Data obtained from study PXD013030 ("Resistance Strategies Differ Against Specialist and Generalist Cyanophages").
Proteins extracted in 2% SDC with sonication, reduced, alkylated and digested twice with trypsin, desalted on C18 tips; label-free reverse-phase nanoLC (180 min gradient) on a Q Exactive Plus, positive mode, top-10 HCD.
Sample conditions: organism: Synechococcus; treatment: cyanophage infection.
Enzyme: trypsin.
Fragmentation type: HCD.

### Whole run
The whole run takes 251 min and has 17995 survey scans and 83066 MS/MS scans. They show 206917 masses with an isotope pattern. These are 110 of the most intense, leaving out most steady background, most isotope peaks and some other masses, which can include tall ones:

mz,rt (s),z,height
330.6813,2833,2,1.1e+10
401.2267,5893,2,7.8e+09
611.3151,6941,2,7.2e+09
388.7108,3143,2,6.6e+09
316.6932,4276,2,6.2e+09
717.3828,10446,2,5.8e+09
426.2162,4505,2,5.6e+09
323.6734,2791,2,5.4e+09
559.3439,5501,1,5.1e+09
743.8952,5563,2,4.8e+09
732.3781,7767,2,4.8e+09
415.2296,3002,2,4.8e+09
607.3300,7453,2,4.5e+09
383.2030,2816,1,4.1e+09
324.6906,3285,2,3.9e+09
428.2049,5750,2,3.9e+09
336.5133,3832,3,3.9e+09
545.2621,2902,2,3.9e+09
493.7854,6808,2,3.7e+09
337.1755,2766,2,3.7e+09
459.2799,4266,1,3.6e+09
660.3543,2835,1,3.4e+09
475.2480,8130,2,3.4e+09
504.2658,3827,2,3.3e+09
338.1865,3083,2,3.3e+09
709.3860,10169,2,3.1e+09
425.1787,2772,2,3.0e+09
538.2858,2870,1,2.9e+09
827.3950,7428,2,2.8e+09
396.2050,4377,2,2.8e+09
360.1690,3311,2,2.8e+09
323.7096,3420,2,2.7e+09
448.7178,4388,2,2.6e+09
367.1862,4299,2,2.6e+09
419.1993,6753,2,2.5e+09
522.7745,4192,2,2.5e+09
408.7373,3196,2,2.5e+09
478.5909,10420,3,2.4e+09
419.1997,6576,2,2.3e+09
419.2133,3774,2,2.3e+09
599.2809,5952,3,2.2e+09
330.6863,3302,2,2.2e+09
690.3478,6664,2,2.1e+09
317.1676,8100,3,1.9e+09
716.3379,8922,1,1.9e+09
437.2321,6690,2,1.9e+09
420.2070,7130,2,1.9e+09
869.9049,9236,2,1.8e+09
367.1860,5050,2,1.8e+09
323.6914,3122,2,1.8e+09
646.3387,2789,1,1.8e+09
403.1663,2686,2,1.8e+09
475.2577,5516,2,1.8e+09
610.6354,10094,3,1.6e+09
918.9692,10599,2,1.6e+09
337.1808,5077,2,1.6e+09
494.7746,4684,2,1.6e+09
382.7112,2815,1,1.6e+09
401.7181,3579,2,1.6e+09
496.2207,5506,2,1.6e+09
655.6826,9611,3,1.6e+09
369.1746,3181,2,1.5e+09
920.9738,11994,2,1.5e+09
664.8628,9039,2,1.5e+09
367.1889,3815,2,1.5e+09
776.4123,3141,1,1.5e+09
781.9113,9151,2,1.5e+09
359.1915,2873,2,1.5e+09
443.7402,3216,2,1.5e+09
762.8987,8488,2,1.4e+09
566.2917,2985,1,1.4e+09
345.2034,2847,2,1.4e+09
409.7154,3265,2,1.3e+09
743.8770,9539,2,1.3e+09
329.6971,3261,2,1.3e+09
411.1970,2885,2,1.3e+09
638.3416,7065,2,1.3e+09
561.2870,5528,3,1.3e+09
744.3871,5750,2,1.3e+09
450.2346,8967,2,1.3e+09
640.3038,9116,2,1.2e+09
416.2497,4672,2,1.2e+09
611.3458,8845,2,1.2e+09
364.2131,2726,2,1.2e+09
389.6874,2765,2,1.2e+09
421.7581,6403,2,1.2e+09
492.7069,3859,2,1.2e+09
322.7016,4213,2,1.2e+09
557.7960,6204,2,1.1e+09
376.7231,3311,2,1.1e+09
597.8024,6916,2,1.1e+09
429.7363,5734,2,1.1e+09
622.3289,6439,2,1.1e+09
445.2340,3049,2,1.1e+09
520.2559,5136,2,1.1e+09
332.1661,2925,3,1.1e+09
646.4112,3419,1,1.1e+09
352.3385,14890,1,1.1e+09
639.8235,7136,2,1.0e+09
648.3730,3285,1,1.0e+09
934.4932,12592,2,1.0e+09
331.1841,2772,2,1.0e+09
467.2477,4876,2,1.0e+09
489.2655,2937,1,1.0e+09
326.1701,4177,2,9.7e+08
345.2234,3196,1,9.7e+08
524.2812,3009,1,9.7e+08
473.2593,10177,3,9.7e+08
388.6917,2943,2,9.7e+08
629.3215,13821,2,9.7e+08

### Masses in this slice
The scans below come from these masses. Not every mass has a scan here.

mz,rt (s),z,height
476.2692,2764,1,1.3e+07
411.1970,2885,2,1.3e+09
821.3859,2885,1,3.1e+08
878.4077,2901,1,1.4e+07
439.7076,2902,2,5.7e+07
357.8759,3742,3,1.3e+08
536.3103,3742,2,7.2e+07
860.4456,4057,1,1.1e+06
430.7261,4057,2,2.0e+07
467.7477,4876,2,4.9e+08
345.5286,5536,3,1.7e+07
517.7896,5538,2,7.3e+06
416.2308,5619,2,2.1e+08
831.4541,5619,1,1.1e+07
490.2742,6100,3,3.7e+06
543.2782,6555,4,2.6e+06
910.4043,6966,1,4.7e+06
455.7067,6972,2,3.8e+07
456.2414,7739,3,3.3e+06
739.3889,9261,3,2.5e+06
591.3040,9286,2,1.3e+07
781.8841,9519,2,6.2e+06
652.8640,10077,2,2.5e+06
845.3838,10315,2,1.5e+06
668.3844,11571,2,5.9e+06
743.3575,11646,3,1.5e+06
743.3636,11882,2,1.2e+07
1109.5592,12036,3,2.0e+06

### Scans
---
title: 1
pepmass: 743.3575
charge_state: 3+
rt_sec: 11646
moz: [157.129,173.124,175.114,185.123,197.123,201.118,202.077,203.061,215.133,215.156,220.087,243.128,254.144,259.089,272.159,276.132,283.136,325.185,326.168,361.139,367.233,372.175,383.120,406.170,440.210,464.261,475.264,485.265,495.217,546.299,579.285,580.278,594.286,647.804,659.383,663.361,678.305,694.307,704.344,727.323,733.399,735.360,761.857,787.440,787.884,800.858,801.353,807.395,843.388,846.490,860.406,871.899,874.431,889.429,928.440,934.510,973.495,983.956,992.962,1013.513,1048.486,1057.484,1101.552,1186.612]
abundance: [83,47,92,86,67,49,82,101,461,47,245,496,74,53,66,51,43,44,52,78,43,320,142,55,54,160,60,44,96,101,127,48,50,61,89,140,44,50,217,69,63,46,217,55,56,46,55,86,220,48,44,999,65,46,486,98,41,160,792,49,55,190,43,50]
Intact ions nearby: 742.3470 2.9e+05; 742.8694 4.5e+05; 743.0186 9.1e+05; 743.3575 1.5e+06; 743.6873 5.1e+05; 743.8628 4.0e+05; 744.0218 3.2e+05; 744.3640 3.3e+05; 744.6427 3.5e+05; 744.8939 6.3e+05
Fragment ions: 464.26: y4; 579.29: y5 +D; 694.31: y6 +D; 807.40: y7 +L; 647.80: y11++; 704.34: y12++ +L; 761.86: y13++ +D; 843.39: y14++ +Y; 871.90: y15++ +G; 928.44: y16++ +L; 992.96: y17++ +E; 1057.48: y18++ +E; 372.18: b3 +LEE; 983.96: y17-H2O++; 1048.49: y18-H2O++; 580.28: b10-NH3++; 259.09: internal-EE
Candidates:
1. LEELGYDLSREDLDDAFAR selected as M+1, high, 99%

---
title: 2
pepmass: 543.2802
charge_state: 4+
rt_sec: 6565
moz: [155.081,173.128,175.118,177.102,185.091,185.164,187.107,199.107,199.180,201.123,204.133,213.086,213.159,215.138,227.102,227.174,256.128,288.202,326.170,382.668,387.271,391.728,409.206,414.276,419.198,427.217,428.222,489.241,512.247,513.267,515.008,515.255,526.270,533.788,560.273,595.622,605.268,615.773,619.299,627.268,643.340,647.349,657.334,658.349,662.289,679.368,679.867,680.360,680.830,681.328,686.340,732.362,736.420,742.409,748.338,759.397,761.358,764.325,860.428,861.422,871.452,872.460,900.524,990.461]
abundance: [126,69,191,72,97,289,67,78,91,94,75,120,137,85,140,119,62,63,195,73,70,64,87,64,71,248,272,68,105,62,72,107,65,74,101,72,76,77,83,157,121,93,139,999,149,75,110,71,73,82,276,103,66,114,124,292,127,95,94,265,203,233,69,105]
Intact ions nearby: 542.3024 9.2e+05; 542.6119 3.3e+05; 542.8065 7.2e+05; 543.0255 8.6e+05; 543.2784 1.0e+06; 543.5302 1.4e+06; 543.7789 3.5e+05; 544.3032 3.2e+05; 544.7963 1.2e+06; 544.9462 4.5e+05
Fragment ions: 175.12: y1 +R; 512.25: y4 +YSS; 627.27: y5 +D; 764.33: y6 +H; 382.67: y6++; 560.27: y9++ +QNI; 680.83: y11++ +LQ; 595.62: y15+++; 657.33: y16+++ +K[Carbamidomethyl]; 686.34: y17+++ +S; 515.01: y17++++; 201.12: b2 +IS; 647.35: b11++; 615.77: y10-NH3++; 173.13: a2; 515.26: y17++++ isotope; 681.33: y11++ isotope
Candidates:
1. ISK[Carbamidomethyl]LSSHLQQNIHDYSSR, low, 40%
2. ISKLSSH[Carbamidomethyl]LQQNIHDYSSR, very low, 35%
3. [Carbamidomethyl]-ISKLSSHLQQNIHDYSSR, very low, 10%
Same sequence; the site is what is uncertain.

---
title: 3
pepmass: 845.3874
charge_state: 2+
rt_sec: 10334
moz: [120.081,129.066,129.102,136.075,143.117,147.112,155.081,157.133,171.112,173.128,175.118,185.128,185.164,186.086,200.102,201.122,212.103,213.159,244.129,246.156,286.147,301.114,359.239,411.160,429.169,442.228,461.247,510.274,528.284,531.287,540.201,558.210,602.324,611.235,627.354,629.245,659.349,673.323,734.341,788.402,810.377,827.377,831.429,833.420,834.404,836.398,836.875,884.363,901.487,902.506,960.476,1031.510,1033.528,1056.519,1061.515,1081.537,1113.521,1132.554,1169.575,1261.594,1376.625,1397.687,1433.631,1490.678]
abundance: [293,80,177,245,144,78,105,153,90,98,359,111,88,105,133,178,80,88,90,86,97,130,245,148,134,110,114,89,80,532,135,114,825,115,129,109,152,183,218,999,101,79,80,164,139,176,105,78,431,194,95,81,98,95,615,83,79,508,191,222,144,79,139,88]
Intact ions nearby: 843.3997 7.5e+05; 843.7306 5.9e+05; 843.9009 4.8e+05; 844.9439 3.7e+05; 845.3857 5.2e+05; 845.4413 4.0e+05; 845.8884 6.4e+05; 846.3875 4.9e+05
Fragment ions: 175.12: y1 +R; 246.16: y2 +A; 359.24: y3 +L; 531.29: y5 +GD; 602.32: y6 +A; 788.40: y7 +W; 901.49: y8 +L; 1061.52: y9 +C[Carbamidomethyl]; 1132.55: y10 +A; 1261.59: y11 +E; 1376.63: y12 +D; 1433.63: y13 +G; 1490.68: y14 +G; 129.07: b2 +AG; 200.10: b3 +A; 429.17: b6 +GGD; 558.21: b7 +E; 629.25: b8 +A; 411.16: b6-H2O; 540.20: b7-H2O; 611.24: b8-H2O; 836.88: precursor-NH3++; 157.13: internal-LA-CO; 185.13: internal-LA; 186.09: internal-GAG; 301.11: internal-AGGD
Candidates:
1. AGAGGDEAC[Carbamidomethyl]LWAGDLAR, medium, 70%
2. AGAGGDEAC[Carbamidomethyl]IWAGDLAR, very low, 30%
Leucine and isoleucine cannot be told apart here.

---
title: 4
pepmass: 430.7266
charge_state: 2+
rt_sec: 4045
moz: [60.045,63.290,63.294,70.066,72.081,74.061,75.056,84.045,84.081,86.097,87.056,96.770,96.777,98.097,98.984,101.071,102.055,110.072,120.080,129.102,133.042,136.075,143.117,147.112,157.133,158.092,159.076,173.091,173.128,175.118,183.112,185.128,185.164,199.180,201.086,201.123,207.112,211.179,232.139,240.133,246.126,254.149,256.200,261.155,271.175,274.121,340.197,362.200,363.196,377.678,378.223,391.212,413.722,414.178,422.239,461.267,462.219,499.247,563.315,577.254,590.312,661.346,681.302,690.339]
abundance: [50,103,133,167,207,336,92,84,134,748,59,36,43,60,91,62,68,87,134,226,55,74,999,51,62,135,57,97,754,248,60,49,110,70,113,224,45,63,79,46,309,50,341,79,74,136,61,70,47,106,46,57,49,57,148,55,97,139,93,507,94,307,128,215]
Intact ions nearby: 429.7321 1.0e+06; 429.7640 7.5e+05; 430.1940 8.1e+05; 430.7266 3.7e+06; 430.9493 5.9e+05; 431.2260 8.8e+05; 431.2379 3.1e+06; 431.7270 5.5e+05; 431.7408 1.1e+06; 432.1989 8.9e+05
Fragment ions: 175.12: y1 +R; 232.14: y2 +G; 577.25: y5 +DTE; 690.34: y6 +L; 158.09: y1-NH3; 143.12: a1; 256.20: a2; 74.06: Imm-T; 84.05: Imm-E-H2O; 86.10: Imm-L/I; 102.06: Imm-E
Candidates:
1. [Carbamidomethyl]-ILDTEGR, fairly high, 85%

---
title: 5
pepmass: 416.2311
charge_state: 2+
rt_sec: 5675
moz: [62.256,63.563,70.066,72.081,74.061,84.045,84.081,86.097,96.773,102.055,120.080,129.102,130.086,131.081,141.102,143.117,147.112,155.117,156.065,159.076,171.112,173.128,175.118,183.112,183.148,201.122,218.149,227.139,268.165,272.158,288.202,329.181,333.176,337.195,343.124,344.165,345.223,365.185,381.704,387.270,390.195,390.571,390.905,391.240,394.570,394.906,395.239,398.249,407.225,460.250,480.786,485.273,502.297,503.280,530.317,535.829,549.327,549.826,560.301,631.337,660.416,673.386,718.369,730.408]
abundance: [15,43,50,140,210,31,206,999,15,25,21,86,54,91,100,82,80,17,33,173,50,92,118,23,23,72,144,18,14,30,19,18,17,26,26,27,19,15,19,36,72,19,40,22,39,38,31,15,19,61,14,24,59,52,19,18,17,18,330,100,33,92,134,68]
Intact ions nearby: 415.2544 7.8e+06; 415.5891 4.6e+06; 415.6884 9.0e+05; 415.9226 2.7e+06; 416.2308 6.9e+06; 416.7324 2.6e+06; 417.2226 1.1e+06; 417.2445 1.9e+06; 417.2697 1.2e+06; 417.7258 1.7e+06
Fragment ions: 147.11: y1 +K; 218.15: y2 +A; 333.18: y3 +D; 390.20: y4 +G; 503.28: y5 +L; 560.30: y6 +G; 673.39: y7 +L; 337.20: y7++; 730.41: y8 +G; 159.08: b2 +TG; 272.16: b3 +L; 329.18: b4 +G; 129.10: y1-H2O; 130.09: y1-NH3; 201.12: y2-NH3; 485.27: y5-H2O; 74.06: a1; 131.08: a2; 407.23: precursor-H2O++; 143.12: internal-GL-CO; 171.11: internal-GL; 84.08: Imm-K-NH3; 86.10: Imm-L/I
Candidates:
1. TGLGLGDAK, high, 99%

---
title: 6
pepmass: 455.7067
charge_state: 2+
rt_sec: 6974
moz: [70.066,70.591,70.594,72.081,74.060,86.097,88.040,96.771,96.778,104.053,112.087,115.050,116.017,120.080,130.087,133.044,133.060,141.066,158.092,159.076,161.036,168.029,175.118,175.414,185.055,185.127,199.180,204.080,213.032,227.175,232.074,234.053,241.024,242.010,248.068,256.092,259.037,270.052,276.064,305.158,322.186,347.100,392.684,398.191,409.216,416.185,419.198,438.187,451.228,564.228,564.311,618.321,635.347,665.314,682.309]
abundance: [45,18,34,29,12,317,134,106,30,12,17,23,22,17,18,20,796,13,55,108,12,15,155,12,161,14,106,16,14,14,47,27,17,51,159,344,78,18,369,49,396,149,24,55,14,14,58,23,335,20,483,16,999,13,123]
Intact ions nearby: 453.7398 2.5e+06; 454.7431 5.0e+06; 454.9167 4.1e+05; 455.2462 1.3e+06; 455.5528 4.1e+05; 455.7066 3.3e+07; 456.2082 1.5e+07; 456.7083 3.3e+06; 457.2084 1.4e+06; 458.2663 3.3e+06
Fragment ions: 175.12: y1 +R; 322.19: y2 +F; 451.23: y3 +E; 564.31: y4 +I; 635.35: y5 +A; 398.19: y6++ +C[Carbamidomethyl]; 276.06: b2 +DC[Carbamidomethyl]; 347.10: b3 +A; 158.09: y1-NH3; 305.16: y2-NH3; 618.32: y5-NH3; 88.04: a1; 248.07: a2; 185.13: internal-AI; 204.08: internal-C[Carbamidomethyl]A-CO; 232.07: internal-C[Carbamidomethyl]A; 86.10: Imm-L/I; 112.09: Imm-R-NH3; 120.08: Imm-F; 133.04: Imm-C(cam)
Candidates:
1. DC[Carbamidomethyl]AIEFR, high, 99%

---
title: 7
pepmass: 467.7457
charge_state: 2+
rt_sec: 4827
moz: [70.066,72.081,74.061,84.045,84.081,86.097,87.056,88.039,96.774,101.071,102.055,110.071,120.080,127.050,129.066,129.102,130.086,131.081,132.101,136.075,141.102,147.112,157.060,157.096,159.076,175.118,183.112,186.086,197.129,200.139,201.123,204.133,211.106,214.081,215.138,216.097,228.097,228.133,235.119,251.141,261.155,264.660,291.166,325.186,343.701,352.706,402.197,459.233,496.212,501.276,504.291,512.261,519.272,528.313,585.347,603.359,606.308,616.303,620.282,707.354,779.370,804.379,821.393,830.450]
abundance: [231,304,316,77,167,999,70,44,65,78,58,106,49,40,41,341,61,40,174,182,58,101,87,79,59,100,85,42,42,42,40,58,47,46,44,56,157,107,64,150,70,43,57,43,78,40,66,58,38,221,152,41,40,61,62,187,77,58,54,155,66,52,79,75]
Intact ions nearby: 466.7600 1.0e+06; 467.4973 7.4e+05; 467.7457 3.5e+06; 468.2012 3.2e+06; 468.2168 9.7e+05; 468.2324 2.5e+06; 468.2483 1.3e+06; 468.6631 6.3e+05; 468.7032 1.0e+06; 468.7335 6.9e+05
Fragment ions: 147.11: y1 +K; 204.13: y2 +G; 291.17: y3 +S; 519.27: y5 +DL; 606.31: y6 +S; 707.35: y7 +T; 821.39: y8 +N; 228.13: b2 +LN; 129.10: y1-H2O; 130.09: y1-NH3; 804.38: y8-NH3; 402.20: y8-H2O++; 211.11: b2-NH3; 200.14: a2; 459.23: precursor-NH3++; 74.06: Imm-T; 84.08: Imm-K-NH3; 86.10: Imm-L/I; 87.06: Imm-N; 88.04: Imm-D
Candidates:
1. LNTSDLSGK, high, 99%

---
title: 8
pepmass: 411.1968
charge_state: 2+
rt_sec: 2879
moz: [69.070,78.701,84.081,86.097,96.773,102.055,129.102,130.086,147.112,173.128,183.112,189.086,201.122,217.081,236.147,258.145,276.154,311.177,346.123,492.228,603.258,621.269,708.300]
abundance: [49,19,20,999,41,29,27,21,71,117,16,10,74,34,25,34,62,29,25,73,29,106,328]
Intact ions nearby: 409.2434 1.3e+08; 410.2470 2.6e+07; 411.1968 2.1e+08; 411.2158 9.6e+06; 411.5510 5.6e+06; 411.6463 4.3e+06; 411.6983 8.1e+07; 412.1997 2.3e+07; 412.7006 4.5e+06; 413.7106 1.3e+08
Fragment ions: 147.11: y1 +K; 276.15: y2 +E; 492.23: y4 +SE; 621.27: y5 +E; 708.30: y6 +S; 201.12: b2 +IS; 129.10: y1-H2O; 130.09: y1-NH3; 258.15: y2-H2O; 603.26: y5-H2O; 183.11: b2-H2O; 173.13: a2; 189.09: internal-SE-CO; 217.08: internal-SE; 346.12: internal-ESE; 84.08: Imm-K-NH3; 86.10: Imm-L/I; 102.06: Imm-E
Candidates:
1. ISESEEK, high, 99%

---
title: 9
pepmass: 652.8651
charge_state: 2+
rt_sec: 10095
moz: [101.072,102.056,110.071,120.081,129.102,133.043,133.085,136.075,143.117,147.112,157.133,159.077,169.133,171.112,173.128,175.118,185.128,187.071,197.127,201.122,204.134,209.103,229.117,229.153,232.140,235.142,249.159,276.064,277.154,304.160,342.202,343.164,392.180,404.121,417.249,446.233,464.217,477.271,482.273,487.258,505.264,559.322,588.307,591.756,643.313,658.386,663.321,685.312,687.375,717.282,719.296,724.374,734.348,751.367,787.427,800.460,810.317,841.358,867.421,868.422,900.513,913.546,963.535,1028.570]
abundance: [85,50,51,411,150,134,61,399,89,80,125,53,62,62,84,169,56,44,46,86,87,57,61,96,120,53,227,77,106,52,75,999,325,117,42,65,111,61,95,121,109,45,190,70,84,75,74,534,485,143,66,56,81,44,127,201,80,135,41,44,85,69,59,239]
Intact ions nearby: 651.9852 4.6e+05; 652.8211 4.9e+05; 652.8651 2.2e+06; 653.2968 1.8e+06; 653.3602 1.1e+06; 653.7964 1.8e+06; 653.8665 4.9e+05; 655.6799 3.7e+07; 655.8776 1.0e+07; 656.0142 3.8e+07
Fragment ions: 175.12: y1 +R; 487.26: y4 +PQS; 588.31: y5 +T; 687.38: y6 +V; 800.46: y7 +I; 913.55: y8 +L; 1028.57: y9 +D; 277.15: b2 +YL; 392.18: b3 +D; 505.26: b4 +L; 249.16: a2; 477.27: a4; 342.20: internal-LDL; 136.08: Imm-Y
Candidates:
1. YLDLIVTPQSR, high, 99%

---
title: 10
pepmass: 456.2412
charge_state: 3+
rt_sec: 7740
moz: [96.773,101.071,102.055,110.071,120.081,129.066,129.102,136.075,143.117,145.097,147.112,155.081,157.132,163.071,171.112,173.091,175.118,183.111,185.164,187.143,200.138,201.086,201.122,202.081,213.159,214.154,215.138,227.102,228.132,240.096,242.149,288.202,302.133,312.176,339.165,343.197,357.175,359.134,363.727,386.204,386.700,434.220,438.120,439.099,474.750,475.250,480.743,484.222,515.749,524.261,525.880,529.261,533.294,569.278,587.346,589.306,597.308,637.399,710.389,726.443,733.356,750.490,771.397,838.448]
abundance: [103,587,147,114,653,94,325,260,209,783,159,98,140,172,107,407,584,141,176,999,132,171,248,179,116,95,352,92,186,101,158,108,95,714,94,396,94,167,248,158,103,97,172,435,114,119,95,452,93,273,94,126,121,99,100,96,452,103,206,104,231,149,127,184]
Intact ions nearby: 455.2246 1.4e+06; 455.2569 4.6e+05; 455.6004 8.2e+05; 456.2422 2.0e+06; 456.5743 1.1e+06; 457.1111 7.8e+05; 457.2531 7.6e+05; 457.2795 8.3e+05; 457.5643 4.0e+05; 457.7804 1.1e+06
Fragment ions: 175.12: y1 +R; 312.18: y2 +H; 484.22: y4 +GD; 597.31: y5 +L; 710.39: y6 +L; 838.45: y7 +Q; 533.29: y9++ +VQ; 173.09: b2 +TA; 302.13: b3 +E; 529.26: b5 +VQ; 474.75: y8-H2O++; 475.25: y8-NH3++; 589.31: y10-NH3++; 155.08: b2-H2O; 145.10: a2; 339.17: internal-EVQ-H2O; 357.18: internal-EVQ; 101.07: Imm-Q; 102.06: Imm-E; 110.07: Imm-H
Candidates:
1. TAEVQQLLGDHR, high, 99%

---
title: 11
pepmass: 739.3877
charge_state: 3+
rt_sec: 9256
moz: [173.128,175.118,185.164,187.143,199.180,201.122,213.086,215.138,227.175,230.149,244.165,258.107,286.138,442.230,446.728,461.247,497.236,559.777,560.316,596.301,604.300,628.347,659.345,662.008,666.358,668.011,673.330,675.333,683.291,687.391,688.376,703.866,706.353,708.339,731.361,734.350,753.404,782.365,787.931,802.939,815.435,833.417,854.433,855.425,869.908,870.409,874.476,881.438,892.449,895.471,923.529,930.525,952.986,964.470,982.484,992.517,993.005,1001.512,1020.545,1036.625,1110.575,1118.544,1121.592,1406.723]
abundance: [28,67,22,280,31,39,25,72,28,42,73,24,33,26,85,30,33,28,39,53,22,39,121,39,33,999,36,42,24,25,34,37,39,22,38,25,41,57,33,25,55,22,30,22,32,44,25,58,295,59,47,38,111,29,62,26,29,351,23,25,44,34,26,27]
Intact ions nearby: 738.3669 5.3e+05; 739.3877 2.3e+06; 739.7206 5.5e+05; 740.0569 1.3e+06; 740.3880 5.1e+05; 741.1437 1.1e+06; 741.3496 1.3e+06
Fragment ions: 175.12: y1 +R; 666.36: y5; 892.45: y7 +PE; 446.73: y7++; 1020.55: y8 +K; 1121.59: y9 +T; 1406.72: y12 +GEV; 703.87: y12++; 753.40: y13++ +V; 802.94: y14++ +V; 895.47: y16++ +GQ; 952.99: y17++ +N[Deamidated]; 1001.51: y18++ +P; 668.01: y18+++; 215.14: b2 +TL; 992.52: y18-H2O++; 993.01: y18-NH3++; 187.14: a2; 286.14: internal-VGE; 497.24: internal-PN[Deamidated]GQV; 596.30: internal-PN[Deamidated]GQVV
Candidates:
1. TLPN[Deamidated]GQVVGEVTKPETINYR, high, 98%

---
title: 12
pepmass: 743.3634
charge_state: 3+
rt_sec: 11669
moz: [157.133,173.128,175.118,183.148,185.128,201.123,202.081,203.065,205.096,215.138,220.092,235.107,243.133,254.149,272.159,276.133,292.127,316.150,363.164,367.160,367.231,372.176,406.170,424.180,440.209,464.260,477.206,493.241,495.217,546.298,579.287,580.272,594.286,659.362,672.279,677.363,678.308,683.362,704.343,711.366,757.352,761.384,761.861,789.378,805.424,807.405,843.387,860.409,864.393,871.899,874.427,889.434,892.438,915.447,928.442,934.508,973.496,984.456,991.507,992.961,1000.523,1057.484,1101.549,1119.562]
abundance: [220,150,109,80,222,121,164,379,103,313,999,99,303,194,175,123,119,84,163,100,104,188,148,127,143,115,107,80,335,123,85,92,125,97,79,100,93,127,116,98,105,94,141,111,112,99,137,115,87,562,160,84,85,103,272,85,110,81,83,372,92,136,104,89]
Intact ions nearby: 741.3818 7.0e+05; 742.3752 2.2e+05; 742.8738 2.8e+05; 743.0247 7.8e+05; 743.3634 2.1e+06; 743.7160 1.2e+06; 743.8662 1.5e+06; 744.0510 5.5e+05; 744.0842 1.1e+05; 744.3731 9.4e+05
Fragment ions: 175.12: y1 +R; 464.26: y4 +AFA; 579.29: y5 +D; 704.34: y12++; 761.86: y13++ +D; 843.39: y14++ +Y; 871.90: y15++ +G; 928.44: y16++ +L; 992.96: y17++ +E; 1057.48: y18++ +E; 243.13: b2 +LE; 372.18: b3 +E; 984.46: y17-NH3++; 915.45: b8-H2O; 215.14: a2; 316.15: internal-DLS
Candidates:
1. LEELGYDLSREDLDDAFAR selected as M+1, fairly high, 90%

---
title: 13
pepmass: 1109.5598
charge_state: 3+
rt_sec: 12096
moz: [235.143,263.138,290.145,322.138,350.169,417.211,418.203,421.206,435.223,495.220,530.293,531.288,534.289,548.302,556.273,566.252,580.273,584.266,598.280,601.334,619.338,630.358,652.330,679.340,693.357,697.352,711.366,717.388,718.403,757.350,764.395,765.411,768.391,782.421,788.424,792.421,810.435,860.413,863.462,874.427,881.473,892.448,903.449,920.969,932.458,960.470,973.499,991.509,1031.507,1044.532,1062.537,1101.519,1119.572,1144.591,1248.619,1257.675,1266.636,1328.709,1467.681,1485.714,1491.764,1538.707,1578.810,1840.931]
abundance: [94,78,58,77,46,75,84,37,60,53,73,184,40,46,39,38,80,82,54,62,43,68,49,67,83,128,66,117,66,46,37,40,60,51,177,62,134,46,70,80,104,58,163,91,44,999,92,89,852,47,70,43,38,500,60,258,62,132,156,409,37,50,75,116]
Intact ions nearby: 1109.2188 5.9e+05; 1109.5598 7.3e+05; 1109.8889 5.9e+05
Fragment ions: 290.15: y2 +DR; 418.20: y3 +Q; 531.29: y4 +L; 630.36: y5 +V; 717.39: y6 +S; 788.42: y7 +A; 903.45: y8 +D; 960.47: y9 +G; 1031.51: y10 +A; 1144.59: y11 +L; 1257.68: y12 +L; 1328.71: y13 +A; 1491.76: y14 +Y; 1578.81: y15 +S; 1840.93: y17 +YV; 920.97: y17++; 235.14: internal-YV-CO; 263.14: internal-YV; 322.14: internal-SYA; 350.17: internal-YVS; 421.21: internal-VSYA; 435.22: internal-SYAL
Candidates:
1. MAAC[Carbamidomethyl]LRDGEIVLRYVSYALLAGDASVLQDR selected as M+1, fairly high, 90%

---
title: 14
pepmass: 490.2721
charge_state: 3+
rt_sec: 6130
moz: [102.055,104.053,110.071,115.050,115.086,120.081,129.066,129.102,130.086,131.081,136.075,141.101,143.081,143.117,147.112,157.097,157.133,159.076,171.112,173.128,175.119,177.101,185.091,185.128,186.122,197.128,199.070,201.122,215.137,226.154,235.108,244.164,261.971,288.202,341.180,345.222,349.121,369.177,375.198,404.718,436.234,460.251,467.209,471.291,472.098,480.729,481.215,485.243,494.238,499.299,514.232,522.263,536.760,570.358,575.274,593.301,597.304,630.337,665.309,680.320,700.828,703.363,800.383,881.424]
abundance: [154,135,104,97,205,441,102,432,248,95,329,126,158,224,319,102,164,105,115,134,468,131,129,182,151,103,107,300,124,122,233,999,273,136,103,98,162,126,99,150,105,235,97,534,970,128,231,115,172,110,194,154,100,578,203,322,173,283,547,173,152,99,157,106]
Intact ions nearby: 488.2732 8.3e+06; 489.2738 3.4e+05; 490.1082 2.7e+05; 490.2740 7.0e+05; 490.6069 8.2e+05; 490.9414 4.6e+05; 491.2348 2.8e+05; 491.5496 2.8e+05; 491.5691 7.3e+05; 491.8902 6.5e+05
Fragment ions: 147.11: y1 +K; 244.16: y2 +P; 471.29: y5 +GAV; 570.36: y6 +V; 115.05: b2 +GG; 800.38: b7; 129.10: y1-H2O; 130.09: y1-NH3; 226.15: y2-H2O; 881.42: b8-H2O
Candidates:
1. GGQK[Glutaryl]VDTVVGAVPK, medium, 80%

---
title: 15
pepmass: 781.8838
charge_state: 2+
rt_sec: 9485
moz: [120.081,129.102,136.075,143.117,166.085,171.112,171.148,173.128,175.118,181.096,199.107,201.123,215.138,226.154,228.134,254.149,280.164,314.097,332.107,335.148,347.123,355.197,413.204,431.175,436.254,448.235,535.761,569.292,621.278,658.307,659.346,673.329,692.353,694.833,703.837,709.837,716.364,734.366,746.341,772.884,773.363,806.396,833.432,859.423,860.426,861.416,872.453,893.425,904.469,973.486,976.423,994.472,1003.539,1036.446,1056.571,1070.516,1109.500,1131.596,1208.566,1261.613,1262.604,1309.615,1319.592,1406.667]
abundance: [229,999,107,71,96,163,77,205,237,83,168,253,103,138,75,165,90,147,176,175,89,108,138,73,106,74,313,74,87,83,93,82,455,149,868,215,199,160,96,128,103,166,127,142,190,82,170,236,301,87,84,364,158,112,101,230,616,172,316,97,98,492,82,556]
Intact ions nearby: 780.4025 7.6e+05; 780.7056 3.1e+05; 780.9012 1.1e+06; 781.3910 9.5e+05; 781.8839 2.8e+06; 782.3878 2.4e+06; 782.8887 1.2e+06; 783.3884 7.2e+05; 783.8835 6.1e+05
Fragment ions: 175.12: y1 +R; 335.15: y2 +C[Carbamidomethyl]; 448.24: y3 +I; 692.35: y5 +PF; 806.40: y6 +N; 893.43: y7 +S; 994.47: y8 +T; 1109.50: y9 +D; 1208.57: y10 +V; 1309.62: y11 +T; 1406.67: y12 +P; 703.84: y12++; 254.15: b2 +[Carbamidomethyl]-VP; 355.20: b3 +T; 569.29: b5 +VD; 694.83: y12-H2O++; 436.25: b4-H2O; 129.10: a1; 226.15: a2; 772.88: precursor-H2O++; 773.36: precursor-NH3++; 171.11: internal-PT-CO; 173.13: internal-TV-CO; 181.10: internal-PT-H2O; 199.11: internal-PT; 201.12: internal-TV; 413.20: internal-PTVD; 120.08: Imm-F
Candidates:
1. [Carbamidomethyl]-VPTVDTSNPFIC[Carbamidomethyl]R, medium, 80%

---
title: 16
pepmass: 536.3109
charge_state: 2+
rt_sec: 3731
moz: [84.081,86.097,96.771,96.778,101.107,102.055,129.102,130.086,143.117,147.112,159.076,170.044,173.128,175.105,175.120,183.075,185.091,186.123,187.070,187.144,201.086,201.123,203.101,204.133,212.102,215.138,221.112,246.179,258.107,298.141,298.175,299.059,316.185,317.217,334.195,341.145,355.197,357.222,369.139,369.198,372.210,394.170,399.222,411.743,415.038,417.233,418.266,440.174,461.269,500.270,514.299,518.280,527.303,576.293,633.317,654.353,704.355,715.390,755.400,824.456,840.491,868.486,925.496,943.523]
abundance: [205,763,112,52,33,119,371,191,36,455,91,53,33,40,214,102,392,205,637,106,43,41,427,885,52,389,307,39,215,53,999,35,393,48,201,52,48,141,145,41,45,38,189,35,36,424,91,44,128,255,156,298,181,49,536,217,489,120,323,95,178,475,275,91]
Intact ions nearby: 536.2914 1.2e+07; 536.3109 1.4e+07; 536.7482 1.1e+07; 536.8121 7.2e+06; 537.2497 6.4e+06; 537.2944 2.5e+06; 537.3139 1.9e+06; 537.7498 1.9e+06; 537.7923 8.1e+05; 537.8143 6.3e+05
Fragment ions: 147.11: y1 +K; 204.13: y2 +G; 317.22: y3 +I; 418.27: y4 +T; 715.39: y7 +PAE; 201.12: b2 +TV; 357.22: b3 +R; 654.35: b6 +PAE; 755.40: b7 +T; 868.49: b8 +I; 129.10: y1-H2O; 130.09: y1-NH3; 186.12: y2-H2O; 369.20: b7-H2O++; 173.13: a2; 840.49: a8; 527.30: precursor-H2O++; 298.14: internal-PAE; 84.08: Imm-K-NH3; 86.10: Imm-L/I; 101.11: Imm-K; 102.06: Imm-E
Candidates:
1. TVRPAETIGK, high, 99%

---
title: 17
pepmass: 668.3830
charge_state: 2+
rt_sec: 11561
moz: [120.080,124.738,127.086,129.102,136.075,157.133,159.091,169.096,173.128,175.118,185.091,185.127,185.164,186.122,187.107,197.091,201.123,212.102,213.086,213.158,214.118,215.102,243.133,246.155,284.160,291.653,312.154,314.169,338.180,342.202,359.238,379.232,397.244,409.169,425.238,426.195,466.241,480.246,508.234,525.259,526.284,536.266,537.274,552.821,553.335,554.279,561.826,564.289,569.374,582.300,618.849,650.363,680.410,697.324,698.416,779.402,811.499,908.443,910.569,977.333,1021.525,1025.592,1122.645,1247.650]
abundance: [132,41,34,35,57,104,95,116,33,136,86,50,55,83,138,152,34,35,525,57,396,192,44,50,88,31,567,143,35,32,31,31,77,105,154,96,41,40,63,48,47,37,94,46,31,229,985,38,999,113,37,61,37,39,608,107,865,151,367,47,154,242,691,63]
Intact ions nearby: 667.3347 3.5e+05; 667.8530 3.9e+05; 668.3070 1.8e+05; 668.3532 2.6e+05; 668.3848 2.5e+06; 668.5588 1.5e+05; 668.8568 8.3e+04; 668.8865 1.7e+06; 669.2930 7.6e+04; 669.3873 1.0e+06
Fragment ions: 175.12: y1 +R; 246.16: y2 +A; 359.24: y3 +L; 569.37: y5 +PL; 698.42: y6 +E; 811.50: y7 +L; 910.57: y8 +V; 1025.59: y9 +D; 1122.65: y10 +P; 561.83: y10++; 618.85: y11++ +N; 214.12: b2 +VN; 426.20: b4 +PD; 525.26: b5 +V; 680.41: y6-H2O; 397.24: y7-H2O++; 552.82: y10-H2O++; 197.09: b2-NH3; 409.17: b4-NH3; 508.23: b5-NH3; 186.12: a2; 157.13: internal-LA-CO; 185.09: internal-PD-CO; 185.13: internal-LA; 185.16: internal-VL-CO; 212.10: internal-NP; 213.09: internal-PD; 213.16: internal-VL; 243.13: internal-LE; 312.15: internal-PDV; 342.20: internal-VLE; 425.24: internal-PDVL; 554.28: internal-PDVLE
Candidates:
1. VNPDVLEPLLAR, high, 99%
Apparently also in the isolation window: DVVLEEIAQYR, 2+, precursor 667.85. Ions: 215.10: b2; 314.17: b3; 338.18: y2; 466.24: y3; 537.27: y4; 650.36: y5; 779.40: y6; 908.44: y7; 1021.53: y8

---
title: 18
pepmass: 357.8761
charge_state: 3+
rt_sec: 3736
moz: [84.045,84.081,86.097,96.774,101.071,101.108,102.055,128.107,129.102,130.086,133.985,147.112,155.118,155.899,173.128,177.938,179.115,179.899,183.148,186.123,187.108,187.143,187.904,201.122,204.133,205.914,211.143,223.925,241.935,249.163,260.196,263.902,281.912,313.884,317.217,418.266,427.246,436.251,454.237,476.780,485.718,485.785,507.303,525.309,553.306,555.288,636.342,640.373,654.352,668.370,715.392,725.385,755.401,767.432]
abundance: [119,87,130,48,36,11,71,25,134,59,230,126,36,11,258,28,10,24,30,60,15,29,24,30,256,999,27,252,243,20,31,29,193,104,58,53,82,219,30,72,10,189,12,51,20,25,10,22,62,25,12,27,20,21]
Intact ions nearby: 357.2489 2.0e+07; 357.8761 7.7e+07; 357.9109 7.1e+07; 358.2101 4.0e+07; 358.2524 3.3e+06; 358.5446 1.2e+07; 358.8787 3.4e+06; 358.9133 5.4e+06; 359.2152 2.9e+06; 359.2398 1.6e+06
Same neutral mass as scan 16, in a different charge state and at about the same time. Shared peaks include scan 16's b2, b6, b7, y1, y2, y3, y4 and y7.
Fragment ions: 147.11: y1 +K; 204.13: y2 +G; 317.22: y3 +I; 418.27: y4 +T; 715.39: y7 +PAE; 436.25: y8++ +R; 485.79: y9++ +V; 201.12: b2 +TV; 179.12: b3++ +R; 525.31: b5 +PA; 654.35: b6 +E; 755.40: b7 +T; 129.10: y1-H2O; 130.09: y1-NH3; 186.12: y2-H2O; 187.11: y2-NH3; 427.25: y8-H2O++; 476.78: y9-H2O++; 507.30: b5-H2O; 636.34: b6-H2O; 173.13: a2; 454.24: internal-RPAE; 84.05: Imm-E-H2O; 84.08: Imm-K-NH3; 86.10: Imm-L/I; 101.11: Imm-K; 102.06: Imm-E
Candidates:
1. TVRPAETIGK, high, 99%

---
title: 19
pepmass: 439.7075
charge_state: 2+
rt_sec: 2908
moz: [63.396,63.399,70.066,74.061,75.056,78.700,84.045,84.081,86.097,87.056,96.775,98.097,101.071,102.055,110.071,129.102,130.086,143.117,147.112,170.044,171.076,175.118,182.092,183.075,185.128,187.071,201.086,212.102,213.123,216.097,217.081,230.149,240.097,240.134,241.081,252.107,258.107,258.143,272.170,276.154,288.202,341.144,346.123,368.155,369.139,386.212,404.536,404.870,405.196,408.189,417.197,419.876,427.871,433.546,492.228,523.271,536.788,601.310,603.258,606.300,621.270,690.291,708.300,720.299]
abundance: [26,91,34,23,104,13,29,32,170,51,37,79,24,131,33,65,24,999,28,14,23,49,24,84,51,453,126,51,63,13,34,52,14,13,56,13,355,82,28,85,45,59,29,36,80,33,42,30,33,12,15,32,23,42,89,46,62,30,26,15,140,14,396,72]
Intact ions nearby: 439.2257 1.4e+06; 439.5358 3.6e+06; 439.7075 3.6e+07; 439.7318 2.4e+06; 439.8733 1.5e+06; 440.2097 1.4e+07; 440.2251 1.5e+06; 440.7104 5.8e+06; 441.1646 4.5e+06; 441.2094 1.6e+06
Relative to scan 8, this peptide measures about 57.02 Da heavier. Recurring here: scan 8's y1, y2, y4, y5 and y6. Shifted by that mass: that scan's b2 to 258.14.
Fragment ions: 147.11: y1 +K; 276.15: y2 +E; 405.20: y3 +E; 492.23: y4 +S; 621.27: y5 +E; 708.30: y6 +S; 258.14: b2 +[Carbamidomethyl]-IS; 603.26: b5 +ESE; 129.10: y1-H2O; 130.09: y1-NH3; 690.29: y6-H2O; 240.13: b2-H2O; 143.12: a1; 230.15: a2; 217.08: internal-SE; 346.12: internal-ESE; 84.05: Imm-E-H2O; 84.08: Imm-K-NH3; 86.10: Imm-L/I; 102.06: Imm-E
Candidates:
1. [Carbamidomethyl]-ISESEEK, fairly high, 85%

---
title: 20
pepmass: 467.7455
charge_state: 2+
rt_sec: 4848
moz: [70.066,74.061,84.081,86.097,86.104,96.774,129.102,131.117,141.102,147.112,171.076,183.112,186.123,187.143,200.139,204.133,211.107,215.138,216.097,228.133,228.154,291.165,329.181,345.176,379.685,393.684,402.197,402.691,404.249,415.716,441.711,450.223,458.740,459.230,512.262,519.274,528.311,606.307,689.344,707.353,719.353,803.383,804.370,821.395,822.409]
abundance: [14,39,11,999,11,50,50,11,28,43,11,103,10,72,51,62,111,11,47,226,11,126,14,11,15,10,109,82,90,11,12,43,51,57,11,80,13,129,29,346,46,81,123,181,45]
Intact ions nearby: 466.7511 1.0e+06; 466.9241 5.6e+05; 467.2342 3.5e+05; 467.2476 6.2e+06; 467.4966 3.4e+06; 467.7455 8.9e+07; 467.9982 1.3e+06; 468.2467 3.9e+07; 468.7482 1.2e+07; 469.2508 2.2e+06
The same precursor as scan 7 and at about the same time. Shared peaks include that scan's b2, y1, y2, y3, y5, y6, y7 and y8.
Fragment ions: 147.11: y1 +K; 204.13: y2 +G; 291.17: y3 +S; 404.25: y4 +L; 519.27: y5 +D; 606.31: y6 +S; 707.35: y7 +T; 821.40: y8 +N; 228.13: b2 +LN; 329.18: b3 +T; 129.10: y1-H2O; 186.12: y2-H2O; 689.34: y7-H2O; 345.18: y7-H2O++; 803.38: y8-H2O; 804.37: y8-NH3; 402.20: y8-H2O++; 402.69: y8-NH3++; 211.11: b2-NH3; 200.14: a2; 458.74: precursor-H2O++; 459.23: precursor-NH3++; 216.10: internal-NT; 74.06: Imm-T; 84.08: Imm-K-NH3; 86.10: Imm-L/I
Candidates:
1. LNTSDLSGK, high, 99%

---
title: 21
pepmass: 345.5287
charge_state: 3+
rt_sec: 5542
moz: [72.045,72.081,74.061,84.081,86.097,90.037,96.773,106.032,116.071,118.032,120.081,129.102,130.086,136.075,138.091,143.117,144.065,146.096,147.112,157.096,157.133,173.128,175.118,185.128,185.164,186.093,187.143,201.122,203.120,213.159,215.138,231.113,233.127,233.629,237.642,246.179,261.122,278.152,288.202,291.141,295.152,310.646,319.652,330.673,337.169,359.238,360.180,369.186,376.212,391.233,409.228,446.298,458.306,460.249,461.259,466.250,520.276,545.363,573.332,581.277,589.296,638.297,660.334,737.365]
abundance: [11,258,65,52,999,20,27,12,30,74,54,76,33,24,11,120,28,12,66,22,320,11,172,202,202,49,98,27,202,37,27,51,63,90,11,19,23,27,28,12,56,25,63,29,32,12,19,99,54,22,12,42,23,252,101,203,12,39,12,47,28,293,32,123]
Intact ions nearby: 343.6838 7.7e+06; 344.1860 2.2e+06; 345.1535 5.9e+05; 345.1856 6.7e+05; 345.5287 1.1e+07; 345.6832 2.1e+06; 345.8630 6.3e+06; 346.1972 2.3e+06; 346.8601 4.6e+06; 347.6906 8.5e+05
Fragment ions: 175.12: y1 +R; 409.23: y3 +PH; 466.25: y4 +G; 233.63: y4++; 581.28: y5 +D; 291.14: y5++; 638.30: y6 +G; 319.65: y6++; 737.37: y7 +V; 369.19: y7++; 185.13: b2 +LA; 295.15: y2-NH3; 310.65: y6-H2O++; 360.18: y7-H2O++; 157.13: a2; 129.10: internal-VG-CO; 157.10: internal-VG; 185.16: internal-LV-CO; 213.16: internal-LV; 72.08: Imm-V; 86.10: Imm-L/I
Candidates:
1. LALVGDGPHR, high, 99%

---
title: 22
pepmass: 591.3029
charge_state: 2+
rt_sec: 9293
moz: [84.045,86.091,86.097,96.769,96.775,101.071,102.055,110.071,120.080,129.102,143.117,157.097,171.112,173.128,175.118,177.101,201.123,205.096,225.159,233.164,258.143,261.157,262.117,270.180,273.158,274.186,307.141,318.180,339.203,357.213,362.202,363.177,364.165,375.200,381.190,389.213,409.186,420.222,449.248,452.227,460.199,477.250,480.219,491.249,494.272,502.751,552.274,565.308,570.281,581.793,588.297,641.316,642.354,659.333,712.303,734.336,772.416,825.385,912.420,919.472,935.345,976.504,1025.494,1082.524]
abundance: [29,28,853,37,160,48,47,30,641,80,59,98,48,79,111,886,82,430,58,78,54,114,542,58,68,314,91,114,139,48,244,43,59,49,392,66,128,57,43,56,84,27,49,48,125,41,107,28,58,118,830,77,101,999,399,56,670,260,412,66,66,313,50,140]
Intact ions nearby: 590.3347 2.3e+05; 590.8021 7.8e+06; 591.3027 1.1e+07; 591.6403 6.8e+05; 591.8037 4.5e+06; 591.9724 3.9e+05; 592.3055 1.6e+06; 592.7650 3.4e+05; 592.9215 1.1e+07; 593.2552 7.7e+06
Fragment ions: 175.12: y1 +R; 274.19: y2 +V; 389.21: y3 +D; 552.27: y4 +Y; 712.30: y5 +C[Carbamidomethyl]; 825.39: y6 +I; 912.42: y7 +S; 1025.49: y8 +I; 1082.52: y9 +G; 157.10: b2 +VG; 270.18: b3 +I; 357.21: b4 +S; 339.20: b4-H2O; 129.10: a2; 258.14: internal-GIS; 86.10: Imm-L/I
Candidates:
1. VGISIC[Carbamidomethyl]YDVR, fairly high, 90%
2. VGLSIC[Carbamidomethyl]YDVR, very low, 10%
Leucine and isoleucine cannot be told apart here.

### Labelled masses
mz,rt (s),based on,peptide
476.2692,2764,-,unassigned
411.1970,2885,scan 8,ISESEEK
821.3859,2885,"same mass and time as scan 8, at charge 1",ISESEEK
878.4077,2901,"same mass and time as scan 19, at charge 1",[Carbamidomethyl]-ISESEEK
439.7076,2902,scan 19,[Carbamidomethyl]-ISESEEK
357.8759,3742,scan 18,TVRPAETIGK
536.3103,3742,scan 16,TVRPAETIGK
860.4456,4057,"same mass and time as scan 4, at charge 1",[Carbamidomethyl]-ILDTEGR
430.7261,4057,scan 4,[Carbamidomethyl]-ILDTEGR
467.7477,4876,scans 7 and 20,LNTSDLSGK
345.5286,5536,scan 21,LALVGDGPHR
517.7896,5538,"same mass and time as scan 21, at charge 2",LALVGDGPHR
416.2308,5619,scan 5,TGLGLGDAK
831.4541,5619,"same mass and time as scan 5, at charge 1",TGLGLGDAK
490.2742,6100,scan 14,GGQK[Glutaryl]VDTVVGAVPK (uncertain)
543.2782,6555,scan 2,ISK[Carbamidomethyl]LSSHLQQNIHDYSSR (site uncertain)
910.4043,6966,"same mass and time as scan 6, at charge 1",DC[Carbamidomethyl]AIEFR
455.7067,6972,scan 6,DC[Carbamidomethyl]AIEFR
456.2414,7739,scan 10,TAEVQQLLGDHR
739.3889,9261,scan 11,TLPN[Deamidated]GQVVGEVTKPETINYR
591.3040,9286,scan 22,VGISIC[Carbamidomethyl]YDVR
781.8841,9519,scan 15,[Carbamidomethyl]-VPTVDTSNPFIC[Carbamidomethyl]R (uncertain)
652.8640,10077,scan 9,YLDLIVTPQSR
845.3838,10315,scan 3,AGAGGDEAC[Carbamidomethyl]LWAGDLAR (I or L uncertain)
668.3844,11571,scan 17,VNPDVLEPLLAR
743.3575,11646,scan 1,LEELGYDLSREDLDDAFAR selected as M+1
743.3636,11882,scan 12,LEELGYDLSREDLDDAFAR selected as M+1
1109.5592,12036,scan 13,MAAC[Carbamidomethyl]LRDGEIVLRYVSYALLAGDASVLQDR selected as M+1